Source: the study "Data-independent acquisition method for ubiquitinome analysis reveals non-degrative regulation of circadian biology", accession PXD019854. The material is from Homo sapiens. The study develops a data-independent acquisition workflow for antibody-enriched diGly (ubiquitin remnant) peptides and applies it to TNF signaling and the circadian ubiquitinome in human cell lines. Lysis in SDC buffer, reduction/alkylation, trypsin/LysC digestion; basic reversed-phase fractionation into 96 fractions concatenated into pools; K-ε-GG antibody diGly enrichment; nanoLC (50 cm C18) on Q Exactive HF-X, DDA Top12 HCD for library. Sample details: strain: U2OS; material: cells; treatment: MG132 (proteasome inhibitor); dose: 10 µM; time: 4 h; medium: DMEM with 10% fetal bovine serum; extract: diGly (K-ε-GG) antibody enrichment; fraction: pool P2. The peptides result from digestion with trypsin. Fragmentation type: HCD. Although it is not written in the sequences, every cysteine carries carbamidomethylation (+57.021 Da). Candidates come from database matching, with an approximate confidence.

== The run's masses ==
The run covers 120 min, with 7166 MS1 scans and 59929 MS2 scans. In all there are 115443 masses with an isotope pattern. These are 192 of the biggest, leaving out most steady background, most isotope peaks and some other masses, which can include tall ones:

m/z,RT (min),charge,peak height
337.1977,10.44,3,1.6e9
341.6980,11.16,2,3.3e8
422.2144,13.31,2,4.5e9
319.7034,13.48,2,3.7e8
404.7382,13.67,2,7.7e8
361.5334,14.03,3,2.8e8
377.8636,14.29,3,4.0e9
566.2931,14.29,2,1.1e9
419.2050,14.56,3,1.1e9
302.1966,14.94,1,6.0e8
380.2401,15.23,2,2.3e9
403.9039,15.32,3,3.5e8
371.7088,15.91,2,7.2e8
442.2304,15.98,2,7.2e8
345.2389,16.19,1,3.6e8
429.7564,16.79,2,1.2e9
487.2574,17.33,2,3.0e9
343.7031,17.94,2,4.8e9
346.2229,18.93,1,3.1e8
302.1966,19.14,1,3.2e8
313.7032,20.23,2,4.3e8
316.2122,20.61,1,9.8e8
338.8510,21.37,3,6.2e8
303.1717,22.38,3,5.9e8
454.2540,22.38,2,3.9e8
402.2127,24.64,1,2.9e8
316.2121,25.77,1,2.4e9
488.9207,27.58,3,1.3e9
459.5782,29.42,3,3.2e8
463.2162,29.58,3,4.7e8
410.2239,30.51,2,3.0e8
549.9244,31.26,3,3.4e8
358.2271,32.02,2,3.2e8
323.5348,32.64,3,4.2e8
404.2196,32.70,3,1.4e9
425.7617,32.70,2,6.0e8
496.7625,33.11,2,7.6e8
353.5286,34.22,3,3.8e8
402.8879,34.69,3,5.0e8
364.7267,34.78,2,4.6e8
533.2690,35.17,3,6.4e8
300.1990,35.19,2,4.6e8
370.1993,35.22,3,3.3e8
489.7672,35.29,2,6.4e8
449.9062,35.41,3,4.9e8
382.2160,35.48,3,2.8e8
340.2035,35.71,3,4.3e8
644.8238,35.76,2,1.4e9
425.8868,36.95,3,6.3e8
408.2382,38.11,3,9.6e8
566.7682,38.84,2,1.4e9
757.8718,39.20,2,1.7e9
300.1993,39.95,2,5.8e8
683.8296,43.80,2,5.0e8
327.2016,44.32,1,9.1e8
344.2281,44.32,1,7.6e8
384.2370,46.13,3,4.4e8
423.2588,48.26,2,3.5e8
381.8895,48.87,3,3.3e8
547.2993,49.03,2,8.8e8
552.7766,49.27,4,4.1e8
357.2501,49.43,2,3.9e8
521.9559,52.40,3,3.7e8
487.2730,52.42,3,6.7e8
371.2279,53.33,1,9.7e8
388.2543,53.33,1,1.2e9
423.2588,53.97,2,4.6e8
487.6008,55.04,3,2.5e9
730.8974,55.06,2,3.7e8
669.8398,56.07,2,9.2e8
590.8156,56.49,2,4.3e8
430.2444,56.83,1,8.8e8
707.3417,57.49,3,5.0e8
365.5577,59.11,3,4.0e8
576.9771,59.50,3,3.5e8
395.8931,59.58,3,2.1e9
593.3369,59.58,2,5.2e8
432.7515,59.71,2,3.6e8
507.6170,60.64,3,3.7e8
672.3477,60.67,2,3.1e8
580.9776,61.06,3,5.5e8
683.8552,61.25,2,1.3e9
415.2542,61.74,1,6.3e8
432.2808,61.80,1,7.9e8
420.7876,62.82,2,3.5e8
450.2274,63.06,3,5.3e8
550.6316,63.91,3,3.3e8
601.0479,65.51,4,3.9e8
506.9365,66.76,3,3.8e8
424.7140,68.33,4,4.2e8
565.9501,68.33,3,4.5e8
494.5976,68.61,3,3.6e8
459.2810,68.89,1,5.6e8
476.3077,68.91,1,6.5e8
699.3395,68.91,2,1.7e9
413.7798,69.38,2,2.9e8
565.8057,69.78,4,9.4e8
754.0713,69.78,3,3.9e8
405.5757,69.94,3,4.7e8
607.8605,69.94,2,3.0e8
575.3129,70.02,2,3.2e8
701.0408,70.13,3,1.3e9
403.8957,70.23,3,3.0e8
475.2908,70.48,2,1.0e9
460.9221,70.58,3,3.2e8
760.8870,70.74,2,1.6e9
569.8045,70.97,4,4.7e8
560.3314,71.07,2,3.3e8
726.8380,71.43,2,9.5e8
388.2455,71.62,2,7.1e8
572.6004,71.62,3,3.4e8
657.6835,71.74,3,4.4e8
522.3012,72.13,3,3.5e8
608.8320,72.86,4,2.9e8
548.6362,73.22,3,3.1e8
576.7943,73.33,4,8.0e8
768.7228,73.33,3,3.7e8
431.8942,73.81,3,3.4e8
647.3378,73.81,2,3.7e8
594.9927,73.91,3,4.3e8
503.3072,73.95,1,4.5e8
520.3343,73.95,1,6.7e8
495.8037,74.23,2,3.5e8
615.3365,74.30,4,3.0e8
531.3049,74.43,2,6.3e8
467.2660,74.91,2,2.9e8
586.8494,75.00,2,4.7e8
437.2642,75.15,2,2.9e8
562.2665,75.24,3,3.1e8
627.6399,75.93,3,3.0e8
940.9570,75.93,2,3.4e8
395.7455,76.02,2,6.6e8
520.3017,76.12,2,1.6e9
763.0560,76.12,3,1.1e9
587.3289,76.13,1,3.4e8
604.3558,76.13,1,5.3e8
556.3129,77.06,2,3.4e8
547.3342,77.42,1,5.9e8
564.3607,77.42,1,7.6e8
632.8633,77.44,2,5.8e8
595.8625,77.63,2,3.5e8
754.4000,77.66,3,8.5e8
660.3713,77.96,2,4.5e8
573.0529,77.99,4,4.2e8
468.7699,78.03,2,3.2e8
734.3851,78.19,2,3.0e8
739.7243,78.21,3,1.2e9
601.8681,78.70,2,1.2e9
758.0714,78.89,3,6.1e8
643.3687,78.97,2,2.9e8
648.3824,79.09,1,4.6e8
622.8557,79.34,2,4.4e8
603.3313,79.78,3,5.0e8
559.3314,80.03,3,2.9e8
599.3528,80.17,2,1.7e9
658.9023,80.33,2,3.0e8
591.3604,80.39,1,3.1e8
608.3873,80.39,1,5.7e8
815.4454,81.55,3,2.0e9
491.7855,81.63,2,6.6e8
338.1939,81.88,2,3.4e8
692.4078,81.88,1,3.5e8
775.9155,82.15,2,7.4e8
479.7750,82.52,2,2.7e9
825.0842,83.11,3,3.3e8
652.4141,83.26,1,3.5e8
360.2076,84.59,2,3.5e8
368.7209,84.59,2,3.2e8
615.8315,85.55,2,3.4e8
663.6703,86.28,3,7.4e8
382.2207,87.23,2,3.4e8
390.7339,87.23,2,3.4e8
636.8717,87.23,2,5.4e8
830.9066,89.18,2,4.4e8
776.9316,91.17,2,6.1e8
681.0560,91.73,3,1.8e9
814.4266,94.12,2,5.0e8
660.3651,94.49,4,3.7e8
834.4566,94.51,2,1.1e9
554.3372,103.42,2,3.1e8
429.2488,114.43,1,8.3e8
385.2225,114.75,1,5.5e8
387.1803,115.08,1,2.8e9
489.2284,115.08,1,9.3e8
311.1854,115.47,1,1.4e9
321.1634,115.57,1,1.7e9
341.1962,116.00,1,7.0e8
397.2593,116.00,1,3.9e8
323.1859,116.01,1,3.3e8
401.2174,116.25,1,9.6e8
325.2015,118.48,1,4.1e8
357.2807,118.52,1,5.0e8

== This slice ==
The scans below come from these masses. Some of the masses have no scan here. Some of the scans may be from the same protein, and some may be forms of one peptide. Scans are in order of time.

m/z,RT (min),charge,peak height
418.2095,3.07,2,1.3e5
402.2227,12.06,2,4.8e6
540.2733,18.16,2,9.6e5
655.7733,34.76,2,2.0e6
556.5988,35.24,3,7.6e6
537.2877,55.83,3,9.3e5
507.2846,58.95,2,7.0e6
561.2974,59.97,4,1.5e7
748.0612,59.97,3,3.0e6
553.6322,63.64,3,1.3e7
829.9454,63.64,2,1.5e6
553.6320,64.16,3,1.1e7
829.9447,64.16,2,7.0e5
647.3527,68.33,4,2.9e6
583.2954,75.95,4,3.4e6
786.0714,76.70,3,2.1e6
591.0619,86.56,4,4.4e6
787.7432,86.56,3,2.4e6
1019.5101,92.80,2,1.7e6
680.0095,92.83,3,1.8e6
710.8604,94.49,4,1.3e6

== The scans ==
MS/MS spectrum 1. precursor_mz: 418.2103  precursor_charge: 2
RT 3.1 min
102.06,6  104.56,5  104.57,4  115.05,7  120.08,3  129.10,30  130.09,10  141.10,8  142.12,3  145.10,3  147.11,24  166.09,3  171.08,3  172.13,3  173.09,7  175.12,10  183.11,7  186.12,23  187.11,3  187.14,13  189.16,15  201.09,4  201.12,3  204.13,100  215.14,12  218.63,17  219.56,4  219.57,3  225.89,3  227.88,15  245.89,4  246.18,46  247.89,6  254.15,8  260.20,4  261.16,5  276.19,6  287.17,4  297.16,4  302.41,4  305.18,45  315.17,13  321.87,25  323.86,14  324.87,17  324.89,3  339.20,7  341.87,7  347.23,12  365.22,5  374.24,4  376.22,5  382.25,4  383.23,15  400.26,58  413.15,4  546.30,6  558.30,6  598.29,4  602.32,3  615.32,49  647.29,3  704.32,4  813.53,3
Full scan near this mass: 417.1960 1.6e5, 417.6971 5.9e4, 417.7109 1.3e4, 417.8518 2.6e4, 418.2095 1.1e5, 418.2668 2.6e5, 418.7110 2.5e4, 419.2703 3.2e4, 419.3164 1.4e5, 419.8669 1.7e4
Peak annotations: no assignments
Hits: not identified

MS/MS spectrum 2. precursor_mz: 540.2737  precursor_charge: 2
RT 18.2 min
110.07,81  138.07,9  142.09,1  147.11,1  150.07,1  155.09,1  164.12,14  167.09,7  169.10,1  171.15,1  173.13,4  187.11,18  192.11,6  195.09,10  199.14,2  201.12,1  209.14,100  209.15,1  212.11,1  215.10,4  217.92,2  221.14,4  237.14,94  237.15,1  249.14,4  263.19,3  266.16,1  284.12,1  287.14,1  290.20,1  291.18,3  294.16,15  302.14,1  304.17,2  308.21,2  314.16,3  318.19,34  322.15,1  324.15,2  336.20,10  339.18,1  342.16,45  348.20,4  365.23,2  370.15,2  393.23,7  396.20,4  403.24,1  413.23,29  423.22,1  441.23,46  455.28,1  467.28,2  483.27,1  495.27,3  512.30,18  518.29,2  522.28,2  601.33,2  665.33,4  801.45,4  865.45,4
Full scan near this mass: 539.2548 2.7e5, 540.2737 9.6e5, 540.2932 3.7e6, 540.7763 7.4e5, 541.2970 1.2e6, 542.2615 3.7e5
Peak annotations:
147.11  y1
187.11  a2
215.10  b2
284.12  b3-18
302.14  b3
518.29  y3
601.33  y4-64
665.33  y4
801.45  y6-64
865.45  y6
Hits:
* DVSIM[Oxidation]K[GG]EK, 85%
* DVSIM[Oxidation]KEK[GG], 5%

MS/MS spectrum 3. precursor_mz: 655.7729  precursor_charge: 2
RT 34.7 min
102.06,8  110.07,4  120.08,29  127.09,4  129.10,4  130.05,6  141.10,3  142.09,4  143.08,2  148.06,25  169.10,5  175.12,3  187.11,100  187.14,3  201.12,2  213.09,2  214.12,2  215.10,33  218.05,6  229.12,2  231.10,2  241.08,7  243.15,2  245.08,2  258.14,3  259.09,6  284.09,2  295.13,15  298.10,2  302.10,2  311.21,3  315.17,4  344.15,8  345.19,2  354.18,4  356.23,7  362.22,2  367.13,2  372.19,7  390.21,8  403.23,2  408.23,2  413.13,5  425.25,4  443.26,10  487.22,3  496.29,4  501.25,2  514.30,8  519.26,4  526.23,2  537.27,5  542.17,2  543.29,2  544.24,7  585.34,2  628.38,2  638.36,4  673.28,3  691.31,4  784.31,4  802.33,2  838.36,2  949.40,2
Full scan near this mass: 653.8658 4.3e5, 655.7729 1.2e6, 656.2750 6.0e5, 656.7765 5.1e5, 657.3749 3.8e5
Peak annotations:
102.06  immonium E
120.08  immonium F
130.05  y1-18
148.06  y1
187.11  a2
201.12  int(VE-28)
215.10  b2
229.12  int(VE)
231.10  int(EE-28)
241.08  int(EE-18)
245.08  int(DE)
259.09  int(EE)
284.09  int(EGD-18)
295.13  y2
302.10  int(EGD)
344.15  b3
354.18  int(EK[GG]-18)
362.22  int(K[GG]F-28)
372.19  int(EK[GG])
390.21  int(K[GG]F)
487.22  int(DEK[GG])
519.26  y3-18
537.27  y3
544.24  int(GDEK[GG])
838.36  y6
949.40  y7-18
Hits:
* DVEEGDEK[GG]FE, 80%
* another sequence or form, 20%

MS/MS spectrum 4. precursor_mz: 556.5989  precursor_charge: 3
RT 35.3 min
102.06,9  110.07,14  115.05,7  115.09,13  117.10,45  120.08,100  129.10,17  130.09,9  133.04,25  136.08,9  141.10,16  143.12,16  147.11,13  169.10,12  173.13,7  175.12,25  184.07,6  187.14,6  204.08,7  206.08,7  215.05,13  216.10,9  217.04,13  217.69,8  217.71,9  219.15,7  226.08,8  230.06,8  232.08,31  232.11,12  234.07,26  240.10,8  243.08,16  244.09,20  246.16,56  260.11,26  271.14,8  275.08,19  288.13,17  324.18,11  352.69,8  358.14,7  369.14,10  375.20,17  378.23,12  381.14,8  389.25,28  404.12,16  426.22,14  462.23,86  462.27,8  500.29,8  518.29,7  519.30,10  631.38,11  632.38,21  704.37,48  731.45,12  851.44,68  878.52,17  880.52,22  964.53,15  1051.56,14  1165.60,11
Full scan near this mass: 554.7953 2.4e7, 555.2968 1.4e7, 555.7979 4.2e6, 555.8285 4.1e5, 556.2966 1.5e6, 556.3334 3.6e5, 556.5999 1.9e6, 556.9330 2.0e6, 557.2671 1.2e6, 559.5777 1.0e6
Peak annotations:
102.06  immonium E
120.08  immonium F
133.04  immonium C(cam)
175.12  y1
216.10  int(NE-28)
226.08  int(NE-18)
232.11  a2
244.09  int(NE)
246.16  y2
260.11  b2
275.08  int(CN)
352.69  y5^2
358.14  int(NEN)
375.20  y3
404.12  int(CNE)
426.22  y6^2
462.23  y4
704.37  y5
851.44  y6
964.53  y7
1051.56  y8
1165.60  y9
Hits:
* VCNENSLFK[GG]SEAR, 99%

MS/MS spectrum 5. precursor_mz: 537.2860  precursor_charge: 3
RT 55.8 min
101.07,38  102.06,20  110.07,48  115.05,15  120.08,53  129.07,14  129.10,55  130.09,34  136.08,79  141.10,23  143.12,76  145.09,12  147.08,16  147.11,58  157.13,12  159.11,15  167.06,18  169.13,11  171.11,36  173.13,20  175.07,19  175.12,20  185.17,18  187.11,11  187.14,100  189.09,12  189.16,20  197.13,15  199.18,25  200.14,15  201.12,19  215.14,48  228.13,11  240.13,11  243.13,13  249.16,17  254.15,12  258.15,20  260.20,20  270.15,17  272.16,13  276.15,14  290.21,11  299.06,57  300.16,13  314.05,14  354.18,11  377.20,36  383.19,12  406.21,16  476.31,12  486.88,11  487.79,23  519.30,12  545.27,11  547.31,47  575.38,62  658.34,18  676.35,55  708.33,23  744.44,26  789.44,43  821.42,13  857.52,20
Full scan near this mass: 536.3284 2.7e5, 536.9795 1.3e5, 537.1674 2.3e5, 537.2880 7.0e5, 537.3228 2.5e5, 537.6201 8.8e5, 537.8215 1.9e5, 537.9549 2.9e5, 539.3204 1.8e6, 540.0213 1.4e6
Peak annotations:
101.07  immonium Q
102.06  immonium E
129.10  y1-18
130.09  y1-17
136.08  immonium Y
147.08  a2
147.11  y1
175.07  b2
254.15  int(GLT-18)
258.15  y2-18
272.16  int(GLT)
276.15  y2
300.16  int(IEG)
377.20  y3
519.30  int(K[GG]YI)
545.27  b4
547.31  y5
658.34  y6-18
676.35  y6
708.33  b5
789.44  y7
821.42  b6
Hits:
* SSQK[GG]YIIEGLTEK, 99%

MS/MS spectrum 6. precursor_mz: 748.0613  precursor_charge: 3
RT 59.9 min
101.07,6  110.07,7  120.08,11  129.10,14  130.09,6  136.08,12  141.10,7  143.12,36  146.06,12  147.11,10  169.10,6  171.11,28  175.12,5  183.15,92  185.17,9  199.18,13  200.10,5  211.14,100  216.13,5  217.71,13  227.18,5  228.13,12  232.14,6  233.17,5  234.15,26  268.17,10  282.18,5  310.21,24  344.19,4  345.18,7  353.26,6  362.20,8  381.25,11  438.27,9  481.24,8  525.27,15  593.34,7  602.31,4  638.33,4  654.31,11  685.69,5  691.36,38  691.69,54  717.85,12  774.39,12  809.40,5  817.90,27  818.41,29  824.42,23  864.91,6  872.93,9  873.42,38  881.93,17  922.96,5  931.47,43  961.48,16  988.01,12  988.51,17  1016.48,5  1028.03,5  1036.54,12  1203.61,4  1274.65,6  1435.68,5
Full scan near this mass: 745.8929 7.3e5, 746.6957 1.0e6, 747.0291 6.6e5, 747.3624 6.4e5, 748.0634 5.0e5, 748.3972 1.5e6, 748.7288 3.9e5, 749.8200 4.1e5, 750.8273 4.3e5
Peak annotations:
101.07  immonium Q
110.07  immonium H
129.10  y1-18
130.09  y1-17
136.08  immonium Y
141.10  int(AP-28)
143.12  a2
147.11  y1
169.10  int(AP)
171.11  b2
183.15  int(PL-28)
211.14  int(PL)
216.13  y2-18
228.13  int(VQ)
234.15  y2
268.17  b3
282.18  int(APL)
310.21  int(PLV)
344.19  y3-18
345.18  y3-17
353.26  a4
362.20  y3
381.25  b4
438.27  int(PLVQ)
481.24  y8^2
525.27  y4
602.31  y9^2
654.31  y5
691.36  y17^3
691.69  y17^3+i
717.85  y11^2
774.39  y12^2
809.40  y13-17^2
817.90  y13^2
818.41  y13^2+i
824.42  y7
872.93  y14-18^2
873.42  y14-17^2
881.93  y14^2
922.96  y15-17^2
931.47  y15^2
961.48  y8
988.01  y16^2
988.51  y16^2+i
1028.03  y17-17^2
1036.54  y17^2
1203.61  y9
1274.65  y10
Hits:
* VAPLVQSLCAK[GG]HGIEYQSK, 99%

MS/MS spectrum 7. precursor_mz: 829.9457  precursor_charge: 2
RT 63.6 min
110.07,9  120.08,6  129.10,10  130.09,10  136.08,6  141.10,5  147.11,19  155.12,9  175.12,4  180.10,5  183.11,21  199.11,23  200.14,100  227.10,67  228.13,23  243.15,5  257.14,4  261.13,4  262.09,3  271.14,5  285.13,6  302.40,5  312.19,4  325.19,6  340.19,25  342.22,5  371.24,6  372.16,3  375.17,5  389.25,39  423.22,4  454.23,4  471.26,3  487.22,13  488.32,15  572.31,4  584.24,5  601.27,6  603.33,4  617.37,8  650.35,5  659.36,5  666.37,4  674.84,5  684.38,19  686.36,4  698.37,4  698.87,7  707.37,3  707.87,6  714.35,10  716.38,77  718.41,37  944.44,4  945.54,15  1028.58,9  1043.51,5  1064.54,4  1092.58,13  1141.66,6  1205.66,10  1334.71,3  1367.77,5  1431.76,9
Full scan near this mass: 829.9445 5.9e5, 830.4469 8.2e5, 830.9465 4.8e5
Peak annotations:
129.10  y1-18
130.09  y1-17
147.11  y1
199.11  int(PE-28)
200.14  a2
227.10  int(PE)
228.13  b2
261.13  int(IM[Oxidation])
262.09  int(M[Oxidation]N)
325.19  b3
340.19  int(LPE)
342.22  int(VK[GG])
371.24  y2-18
375.17  int(IM[Oxidation]N)
389.25  y2
454.23  b4
471.26  int(EVK[GG])
487.22  int(PEIM[Oxidation])
488.32  y3
572.31  int(TEVK[GG])
601.27  int(PEIM[Oxidation]N)
603.33  y9^2
617.37  y4
650.35  b6-64
684.38  y11-64^2
686.36  a6
707.37  y11-18^2
707.87  y11-17^2
714.35  b6
716.38  y11^2
718.41  y5
945.54  y7
1028.58  y8-64
1092.58  y8
1141.66  y9-64
1205.66  y9
1334.71  y10
1431.76  y11
Hits:
* NLPEIM[Oxidation]NITEVK[GG]K, 99%

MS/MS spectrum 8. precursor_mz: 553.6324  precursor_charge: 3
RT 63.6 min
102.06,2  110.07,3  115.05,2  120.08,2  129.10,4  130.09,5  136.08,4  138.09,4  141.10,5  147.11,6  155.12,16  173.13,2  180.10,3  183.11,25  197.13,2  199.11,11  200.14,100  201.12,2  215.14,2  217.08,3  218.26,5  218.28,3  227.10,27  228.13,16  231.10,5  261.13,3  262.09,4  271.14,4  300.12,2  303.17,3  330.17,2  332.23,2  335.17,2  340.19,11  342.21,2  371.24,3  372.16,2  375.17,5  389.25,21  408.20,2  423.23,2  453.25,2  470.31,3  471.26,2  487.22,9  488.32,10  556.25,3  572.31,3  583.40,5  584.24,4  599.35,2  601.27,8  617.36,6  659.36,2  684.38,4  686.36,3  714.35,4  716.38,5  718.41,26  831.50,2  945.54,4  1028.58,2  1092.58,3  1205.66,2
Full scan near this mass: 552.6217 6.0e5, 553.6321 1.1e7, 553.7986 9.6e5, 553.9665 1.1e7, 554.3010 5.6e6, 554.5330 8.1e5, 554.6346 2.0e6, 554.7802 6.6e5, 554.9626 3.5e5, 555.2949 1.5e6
The same neutral mass as scan 7, at another charge and at about the same time. The peaks in common include scan 7's y2, y3, y4, y5, y7, y8, y9 and y11^2.
Peak annotations:
102.06  immonium E
129.10  y1-18
130.09  y1-17
147.11  y1
197.13  int(IT-18)
199.11  int(PE-28)
200.14  a2
215.14  int(IT)
227.10  int(PE)
228.13  b2
231.10  int(TE)
261.13  int(IM[Oxidation])
262.09  int(M[Oxidation]N)
330.17  int(TEV)
340.19  int(LPE)
342.21  int(VK[GG])
371.24  y2-18
375.17  int(IM[Oxidation]N)
389.25  y2
453.25  int(EVK[GG]-18)
470.31  y3-18
471.26  int(EVK[GG])
487.22  int(PEIM[Oxidation])
488.32  y3
572.31  int(TEVK[GG])
599.35  y4-18
601.27  int(PEIM[Oxidation]N)
617.36  y4
684.38  y11-64^2
686.36  a6
714.35  b6
716.38  y11^2
718.41  y5
831.50  y6
945.54  y7
1028.58  y8-64
1092.58  y8
1205.66  y9
Hits:
* NLPEIM[Oxidation]NITEVK[GG]K, 99%

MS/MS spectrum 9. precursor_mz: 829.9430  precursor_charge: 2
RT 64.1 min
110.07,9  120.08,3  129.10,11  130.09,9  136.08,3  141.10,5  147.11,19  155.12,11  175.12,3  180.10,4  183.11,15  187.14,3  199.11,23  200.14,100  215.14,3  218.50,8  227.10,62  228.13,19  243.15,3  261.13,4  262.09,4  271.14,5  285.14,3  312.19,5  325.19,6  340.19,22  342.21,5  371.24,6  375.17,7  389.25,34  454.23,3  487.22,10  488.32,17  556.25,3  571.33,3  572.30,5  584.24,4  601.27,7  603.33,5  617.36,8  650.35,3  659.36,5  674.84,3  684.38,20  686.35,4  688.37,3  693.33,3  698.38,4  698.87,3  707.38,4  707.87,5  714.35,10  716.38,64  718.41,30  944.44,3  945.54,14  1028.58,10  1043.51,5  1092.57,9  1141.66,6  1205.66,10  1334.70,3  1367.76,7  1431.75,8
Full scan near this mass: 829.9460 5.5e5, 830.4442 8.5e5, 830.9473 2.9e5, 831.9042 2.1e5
Same neutral mass as scan 8, at another charge. Recurring here: that scan's y2, y3, y4, y5, y7, y8, y9 and y11^2.
Peak annotations:
129.10  y1-18
130.09  y1-17
147.11  y1
187.14  int(IT-28)
199.11  int(PE-28)
200.14  a2
215.14  int(IT)
227.10  int(PE)
228.13  b2
261.13  int(IM[Oxidation])
262.09  int(M[Oxidation]N)
325.19  b3
340.19  int(LPE)
342.21  int(VK[GG])
371.24  y2-18
375.17  int(IM[Oxidation]N)
389.25  y2
454.23  b4
487.22  int(PEIM[Oxidation])
488.32  y3
571.33  y9-64^2
572.30  int(TEVK[GG])
601.27  int(PEIM[Oxidation]N)
603.33  y9^2
617.36  y4
650.35  b6-64
684.38  y11-64^2
686.35  a6
707.38  y11-18^2
707.87  y11-17^2
714.35  b6
716.38  y11^2
718.41  y5
945.54  y7
1028.58  y8-64
1092.57  y8
1141.66  y9-64
1205.66  y9
1334.70  y10
1367.76  y11-64
1431.75  y11
Hits:
* NLPEIM[Oxidation]NITEVK[GG]K, 99%

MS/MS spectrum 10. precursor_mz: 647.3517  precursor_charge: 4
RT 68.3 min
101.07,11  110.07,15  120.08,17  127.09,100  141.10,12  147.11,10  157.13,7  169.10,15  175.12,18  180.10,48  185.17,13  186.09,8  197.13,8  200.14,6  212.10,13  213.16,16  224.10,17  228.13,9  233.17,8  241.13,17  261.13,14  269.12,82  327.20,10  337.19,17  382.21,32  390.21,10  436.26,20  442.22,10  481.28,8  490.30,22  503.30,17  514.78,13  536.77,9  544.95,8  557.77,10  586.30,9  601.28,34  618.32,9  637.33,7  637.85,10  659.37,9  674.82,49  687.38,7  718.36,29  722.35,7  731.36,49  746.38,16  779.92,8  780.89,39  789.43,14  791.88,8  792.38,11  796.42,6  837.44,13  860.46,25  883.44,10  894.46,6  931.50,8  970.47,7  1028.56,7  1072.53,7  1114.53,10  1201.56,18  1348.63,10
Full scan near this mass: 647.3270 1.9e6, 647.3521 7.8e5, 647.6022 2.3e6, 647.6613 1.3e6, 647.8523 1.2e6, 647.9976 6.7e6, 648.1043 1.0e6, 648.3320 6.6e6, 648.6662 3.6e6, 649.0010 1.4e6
Peak annotations:
101.07  immonium Q
110.07  immonium H
120.08  immonium F
147.11  y1
197.13  y3^2
212.10  b2
490.30  y4
514.78  y10^2
637.85  b11^2
687.38  b12^2
779.92  b14^2
789.43  y7
860.46  y8
931.50  y9
1028.56  y10
Hits:
* NPTGGK[GG]LHIIEVGQPAAGNQPFVK, 90%

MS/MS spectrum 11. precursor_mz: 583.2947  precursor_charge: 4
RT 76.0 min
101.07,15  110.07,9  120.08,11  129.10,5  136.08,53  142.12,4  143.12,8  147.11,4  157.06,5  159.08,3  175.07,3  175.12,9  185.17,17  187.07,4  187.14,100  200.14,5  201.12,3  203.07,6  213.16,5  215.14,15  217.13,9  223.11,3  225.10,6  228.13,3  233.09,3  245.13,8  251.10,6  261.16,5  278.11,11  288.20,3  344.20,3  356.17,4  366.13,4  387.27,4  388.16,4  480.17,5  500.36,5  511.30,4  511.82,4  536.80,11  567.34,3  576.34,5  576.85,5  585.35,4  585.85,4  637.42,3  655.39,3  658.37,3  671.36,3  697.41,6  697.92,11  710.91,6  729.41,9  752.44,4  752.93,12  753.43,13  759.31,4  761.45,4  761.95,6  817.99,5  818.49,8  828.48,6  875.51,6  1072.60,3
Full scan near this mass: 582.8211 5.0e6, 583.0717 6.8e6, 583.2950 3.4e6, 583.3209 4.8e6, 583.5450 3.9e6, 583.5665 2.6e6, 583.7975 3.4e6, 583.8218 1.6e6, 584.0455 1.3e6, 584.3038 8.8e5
Peak annotations:
101.07  immonium Q
110.07  immonium H
120.08  immonium F
129.10  y1-18
136.08  immonium Y
147.11  y1
185.17  a2
213.16  b2
261.16  y2
344.20  int(PFV)
356.17  int(AFH)
388.16  int(SHY)
511.30  y4
536.80  y9^2
658.37  y5
671.36  b6
729.41  y6
828.48  y7
1072.60  y9
Hits:
* VISHYAGQDATDPFVAFHINK, 90%

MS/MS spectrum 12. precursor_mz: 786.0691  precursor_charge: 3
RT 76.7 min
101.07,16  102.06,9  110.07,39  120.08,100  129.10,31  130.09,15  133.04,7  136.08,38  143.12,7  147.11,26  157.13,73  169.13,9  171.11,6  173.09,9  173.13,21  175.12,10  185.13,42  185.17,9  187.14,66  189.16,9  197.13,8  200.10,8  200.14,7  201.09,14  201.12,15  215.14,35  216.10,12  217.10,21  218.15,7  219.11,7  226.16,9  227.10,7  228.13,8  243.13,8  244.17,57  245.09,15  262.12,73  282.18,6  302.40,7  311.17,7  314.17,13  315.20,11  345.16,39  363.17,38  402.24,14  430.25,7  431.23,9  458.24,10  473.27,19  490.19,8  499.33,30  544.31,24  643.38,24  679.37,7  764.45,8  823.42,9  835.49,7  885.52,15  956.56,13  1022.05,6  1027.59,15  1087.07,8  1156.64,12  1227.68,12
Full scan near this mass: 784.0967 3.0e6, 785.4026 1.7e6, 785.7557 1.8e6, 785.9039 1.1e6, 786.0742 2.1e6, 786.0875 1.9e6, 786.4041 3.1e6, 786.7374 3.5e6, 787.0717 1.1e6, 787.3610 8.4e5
Peak annotations:
101.07  immonium Q
102.06  immonium E
120.08  immonium F
129.10  y1-18
130.09  y1-17
136.08  immonium Y
143.12  int(VA-28)
147.11  y1
171.11  int(VA)
173.09  int(AE-28)
187.14  int(TL-28)
197.13  int(TL-18)
200.10  int(AQ)
201.09  int(AE)
215.14  int(TL)
216.10  int(NT)
219.11  int(FA)
226.16  y2-18
228.13  y5-18^2
244.17  y2
245.09  b2-17
262.12  b2
315.20  y3
345.16  b3-18
363.17  b3
402.24  y4
458.24  b4-18
473.27  y5
544.31  y6
643.38  y7
823.42  y16-17^2
885.52  y8
956.56  y9
1027.59  y10
1156.64  y11
1227.68  y12
Hits:
* FNTLFAQGSYAEAAK[GG]VAASAPK, 99%
Likely interfering peptide: ALEGCSPDHTIILLAHQPLAAK [z=3] - b2 185.13, y2 218.15, b3 314.17, y5 499.33, y7 764.45, y8 835.49

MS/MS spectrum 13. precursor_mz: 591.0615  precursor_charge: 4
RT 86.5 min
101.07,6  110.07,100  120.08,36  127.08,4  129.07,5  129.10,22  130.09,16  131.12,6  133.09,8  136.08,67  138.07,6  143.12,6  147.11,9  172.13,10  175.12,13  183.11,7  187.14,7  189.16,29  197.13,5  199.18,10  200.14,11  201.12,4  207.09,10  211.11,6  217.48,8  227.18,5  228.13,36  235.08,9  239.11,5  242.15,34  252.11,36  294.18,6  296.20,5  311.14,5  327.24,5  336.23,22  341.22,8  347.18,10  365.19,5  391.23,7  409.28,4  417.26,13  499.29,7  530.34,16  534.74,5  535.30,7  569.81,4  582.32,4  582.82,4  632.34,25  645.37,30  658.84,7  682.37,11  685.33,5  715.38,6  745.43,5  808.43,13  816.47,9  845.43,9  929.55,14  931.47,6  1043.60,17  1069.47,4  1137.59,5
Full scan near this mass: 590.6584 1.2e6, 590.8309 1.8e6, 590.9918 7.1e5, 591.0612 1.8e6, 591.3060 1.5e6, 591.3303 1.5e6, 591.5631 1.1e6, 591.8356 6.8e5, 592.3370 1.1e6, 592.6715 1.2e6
Peak annotations:
101.07  a2
110.07  immonium H
129.07  b2
136.08  immonium Y
175.12  y1
242.15  b3
417.26  y2
530.34  y3
645.37  y4
808.43  y5
931.47  y14-17^2
1137.59  y8
Hits:
* AGLLQQALEHYTDLYDIK[GG]R, 90%

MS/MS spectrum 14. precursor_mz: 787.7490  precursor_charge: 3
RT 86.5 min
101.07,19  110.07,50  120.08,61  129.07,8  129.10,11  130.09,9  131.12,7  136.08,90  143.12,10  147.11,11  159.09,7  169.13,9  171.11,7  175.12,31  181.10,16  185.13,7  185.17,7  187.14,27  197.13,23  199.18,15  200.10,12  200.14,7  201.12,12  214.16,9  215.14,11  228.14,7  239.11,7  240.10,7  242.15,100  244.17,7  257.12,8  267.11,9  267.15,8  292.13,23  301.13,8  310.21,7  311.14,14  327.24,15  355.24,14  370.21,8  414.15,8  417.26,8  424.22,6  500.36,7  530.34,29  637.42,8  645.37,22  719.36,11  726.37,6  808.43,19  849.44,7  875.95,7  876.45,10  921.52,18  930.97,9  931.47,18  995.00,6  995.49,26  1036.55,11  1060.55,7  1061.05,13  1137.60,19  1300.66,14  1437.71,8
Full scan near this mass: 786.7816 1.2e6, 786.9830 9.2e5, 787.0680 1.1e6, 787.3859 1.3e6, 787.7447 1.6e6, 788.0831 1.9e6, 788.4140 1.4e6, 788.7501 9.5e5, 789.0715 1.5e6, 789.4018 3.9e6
Same neutral mass as scan 13, at another charge and at about the same time. Shared peaks include that scan's b2, b3, y1, y2, y3, y4, y5 and y8.
Peak annotations:
101.07  a2
110.07  immonium H
129.07  b2
136.08  immonium Y
143.12  int(GL-28)
171.11  int(GL)
175.12  y1
185.13  int(AL)
200.10  int(QA)
214.16  a3
239.11  int(EH-28)
242.15  b3
257.12  int(QQ)
267.11  int(EH)
301.13  int(HY)
327.24  a4
355.24  b4
370.21  int(LQQ)
417.26  y2
530.34  y3
645.37  y4
719.36  y10^2
808.43  y5
875.95  y13^2
876.45  y13^2+i
921.52  y6
930.97  y14-18^2
931.47  y14-17^2
995.00  y15-18^2
995.49  y15-17^2
1036.55  y7
1060.55  y16^2
1061.05  y16^2+i
1137.60  y8
1300.66  y9
1437.71  y10
Hits:
* AGLLQQALEHYTDLYDIK[GG]R, 99%

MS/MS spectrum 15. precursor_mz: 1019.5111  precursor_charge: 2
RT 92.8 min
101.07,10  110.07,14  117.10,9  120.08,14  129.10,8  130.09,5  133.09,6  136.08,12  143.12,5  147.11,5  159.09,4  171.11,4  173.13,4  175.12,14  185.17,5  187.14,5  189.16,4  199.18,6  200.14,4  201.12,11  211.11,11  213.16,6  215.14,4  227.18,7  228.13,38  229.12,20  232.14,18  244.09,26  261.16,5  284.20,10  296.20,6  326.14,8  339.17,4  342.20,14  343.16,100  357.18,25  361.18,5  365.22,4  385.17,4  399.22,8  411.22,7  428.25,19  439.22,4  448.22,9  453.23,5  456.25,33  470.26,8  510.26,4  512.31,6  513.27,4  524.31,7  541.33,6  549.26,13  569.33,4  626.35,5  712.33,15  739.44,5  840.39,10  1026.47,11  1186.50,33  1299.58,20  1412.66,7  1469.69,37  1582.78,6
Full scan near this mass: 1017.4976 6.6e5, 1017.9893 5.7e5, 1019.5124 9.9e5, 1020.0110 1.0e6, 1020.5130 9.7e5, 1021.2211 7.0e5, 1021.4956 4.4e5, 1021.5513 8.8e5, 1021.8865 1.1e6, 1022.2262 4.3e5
Peak annotations:
101.07  immonium Q
136.08  immonium Y
143.12  int(IG-28)
159.09  immonium W
171.11  int(IG)
175.12  y1
199.18  int(LI-28)
200.14  a2
201.12  int(DL-28)
211.11  b2-17
227.18  int(LI)
228.13  b2
229.12  int(DL)
232.14  y2
244.09  int(QD)
284.20  int(LIG)
326.14  b3-17
342.20  int(DLI)
343.16  b3
357.18  int(QDL)
361.18  y3
399.22  int(DLIG)
428.25  a4
439.22  b4-17
448.22  y4
456.25  b4
470.26  int(QDLI)
541.33  a5
549.26  y5
569.33  b5
626.35  b6
712.33  y6
739.44  b7
840.39  y7
1026.47  y8
1186.50  y9
1299.58  y10
1412.66  y11
1469.69  y12
1582.78  y13
Hits:
* VQDLIGLICWQYTSEGR, 99%

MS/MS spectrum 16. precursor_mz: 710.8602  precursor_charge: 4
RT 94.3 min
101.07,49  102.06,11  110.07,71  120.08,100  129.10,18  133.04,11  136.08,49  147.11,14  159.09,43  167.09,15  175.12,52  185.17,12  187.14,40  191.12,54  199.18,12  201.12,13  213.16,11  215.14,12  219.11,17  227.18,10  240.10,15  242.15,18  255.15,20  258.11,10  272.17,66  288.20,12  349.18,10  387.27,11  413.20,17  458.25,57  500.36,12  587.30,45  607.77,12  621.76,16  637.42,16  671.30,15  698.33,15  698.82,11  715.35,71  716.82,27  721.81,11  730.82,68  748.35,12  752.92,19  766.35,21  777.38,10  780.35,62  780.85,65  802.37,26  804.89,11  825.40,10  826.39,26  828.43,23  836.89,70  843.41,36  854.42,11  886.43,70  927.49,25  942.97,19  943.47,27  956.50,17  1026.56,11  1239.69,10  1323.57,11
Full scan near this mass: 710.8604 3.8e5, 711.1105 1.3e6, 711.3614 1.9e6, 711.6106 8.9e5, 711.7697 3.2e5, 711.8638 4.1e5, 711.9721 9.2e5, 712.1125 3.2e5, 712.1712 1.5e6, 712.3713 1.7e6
Peak annotations:
101.07  immonium Q
102.06  immonium E
110.07  immonium H
120.08  immonium F
159.09  immonium W
175.12  y1
185.17  int(VI-28)
191.12  a2
199.18  int(LL-28)
213.16  int(VI)
219.11  b2
227.18  int(LL)
240.10  int(QE-18)
242.15  int(LQ)
255.15  y2-17
258.11  int(QE)
272.17  y2
349.18  y5-18^2
413.20  y6-18^2
458.25  y3
587.30  y4
698.33  y5-17
715.35  y5
721.81  b13-18^2
730.82  b13^2
780.35  b14^2
780.85  b14^2+i
825.40  y6-18
826.39  y6-17
836.89  b15^2
843.41  y6
886.43  b16^2
942.97  b17^2
943.47  b17^2+i
956.50  y7
1323.57  b12
Hits:
* AFTDNRDDM[Oxidation]ALGHVIVLLQQEWPR, 99%

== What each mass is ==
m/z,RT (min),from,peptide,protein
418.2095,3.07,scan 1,unknown,-
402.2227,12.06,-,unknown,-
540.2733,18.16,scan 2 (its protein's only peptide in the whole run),DVSIM[Oxidation]K[GG]EK (site uncertain),GDPD5 (rests on one peptide)
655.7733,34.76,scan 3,DVEEGDEK[GG]FE (uncertain),"SBDS, if the peptide is right"
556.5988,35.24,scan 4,VCNENSLFK[GG]SEAR,CLTCL1
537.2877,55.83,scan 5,SSQK[GG]YIIEGLTEK,INTS10
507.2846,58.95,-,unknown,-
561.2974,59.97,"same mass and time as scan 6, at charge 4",VAPLVQSLCAK[GG]HGIEYQSK,FADS1
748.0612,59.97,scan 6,VAPLVQSLCAK[GG]HGIEYQSK,FADS1
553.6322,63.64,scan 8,NLPEIM[Oxidation]NITEVK[GG]K,TPRKB
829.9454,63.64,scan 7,NLPEIM[Oxidation]NITEVK[GG]K,TPRKB
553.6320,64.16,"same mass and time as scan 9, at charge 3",NLPEIM[Oxidation]NITEVK[GG]K,TPRKB
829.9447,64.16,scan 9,NLPEIM[Oxidation]NITEVK[GG]K,TPRKB
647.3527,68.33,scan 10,NPTGGK[GG]LHIIEVGQPAAGNQPFVK,CLTCL1
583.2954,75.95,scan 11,VISHYAGQDATDPFVAFHINK,FADS1
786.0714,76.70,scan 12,FNTLFAQGSYAEAAK[GG]VAASAPK,CLTCL1
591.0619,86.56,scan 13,AGLLQQALEHYTDLYDIK[GG]R,CLTCL1
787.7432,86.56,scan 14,AGLLQQALEHYTDLYDIK[GG]R,CLTCL1
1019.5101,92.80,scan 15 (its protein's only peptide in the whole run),VQDLIGLICWQYTSEGR,MAPKAP1 (rests on one peptide)
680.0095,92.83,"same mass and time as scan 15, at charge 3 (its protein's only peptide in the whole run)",VQDLIGLICWQYTSEGR,MAPKAP1 (rests on one peptide)
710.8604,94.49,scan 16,AFTDNRDDM[Oxidation]ALGHVIVLLQQEWPR,INTS10

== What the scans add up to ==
- Scans 4, 10, 12, 13 and 14: 4 peptides of Clathrin heavy chain 2 (CLTCL1, P53675). These scans cover residues 222-245, 368-389, 620-638 and 933-945 of its 1640 residues.
- Scans 5 and 16: 2 peptides of Integrator complex subunit 10 (INTS10, Q9NVR2). These scans cover residues 236-248 and 576-599 of its 710 residues.
- Scans 6 and 11: 2 peptides of Acyl-CoA (8-3)-desaturase (FADS1, O60427). These scans cover residues 58-78 and 399-417 of its 444 residues.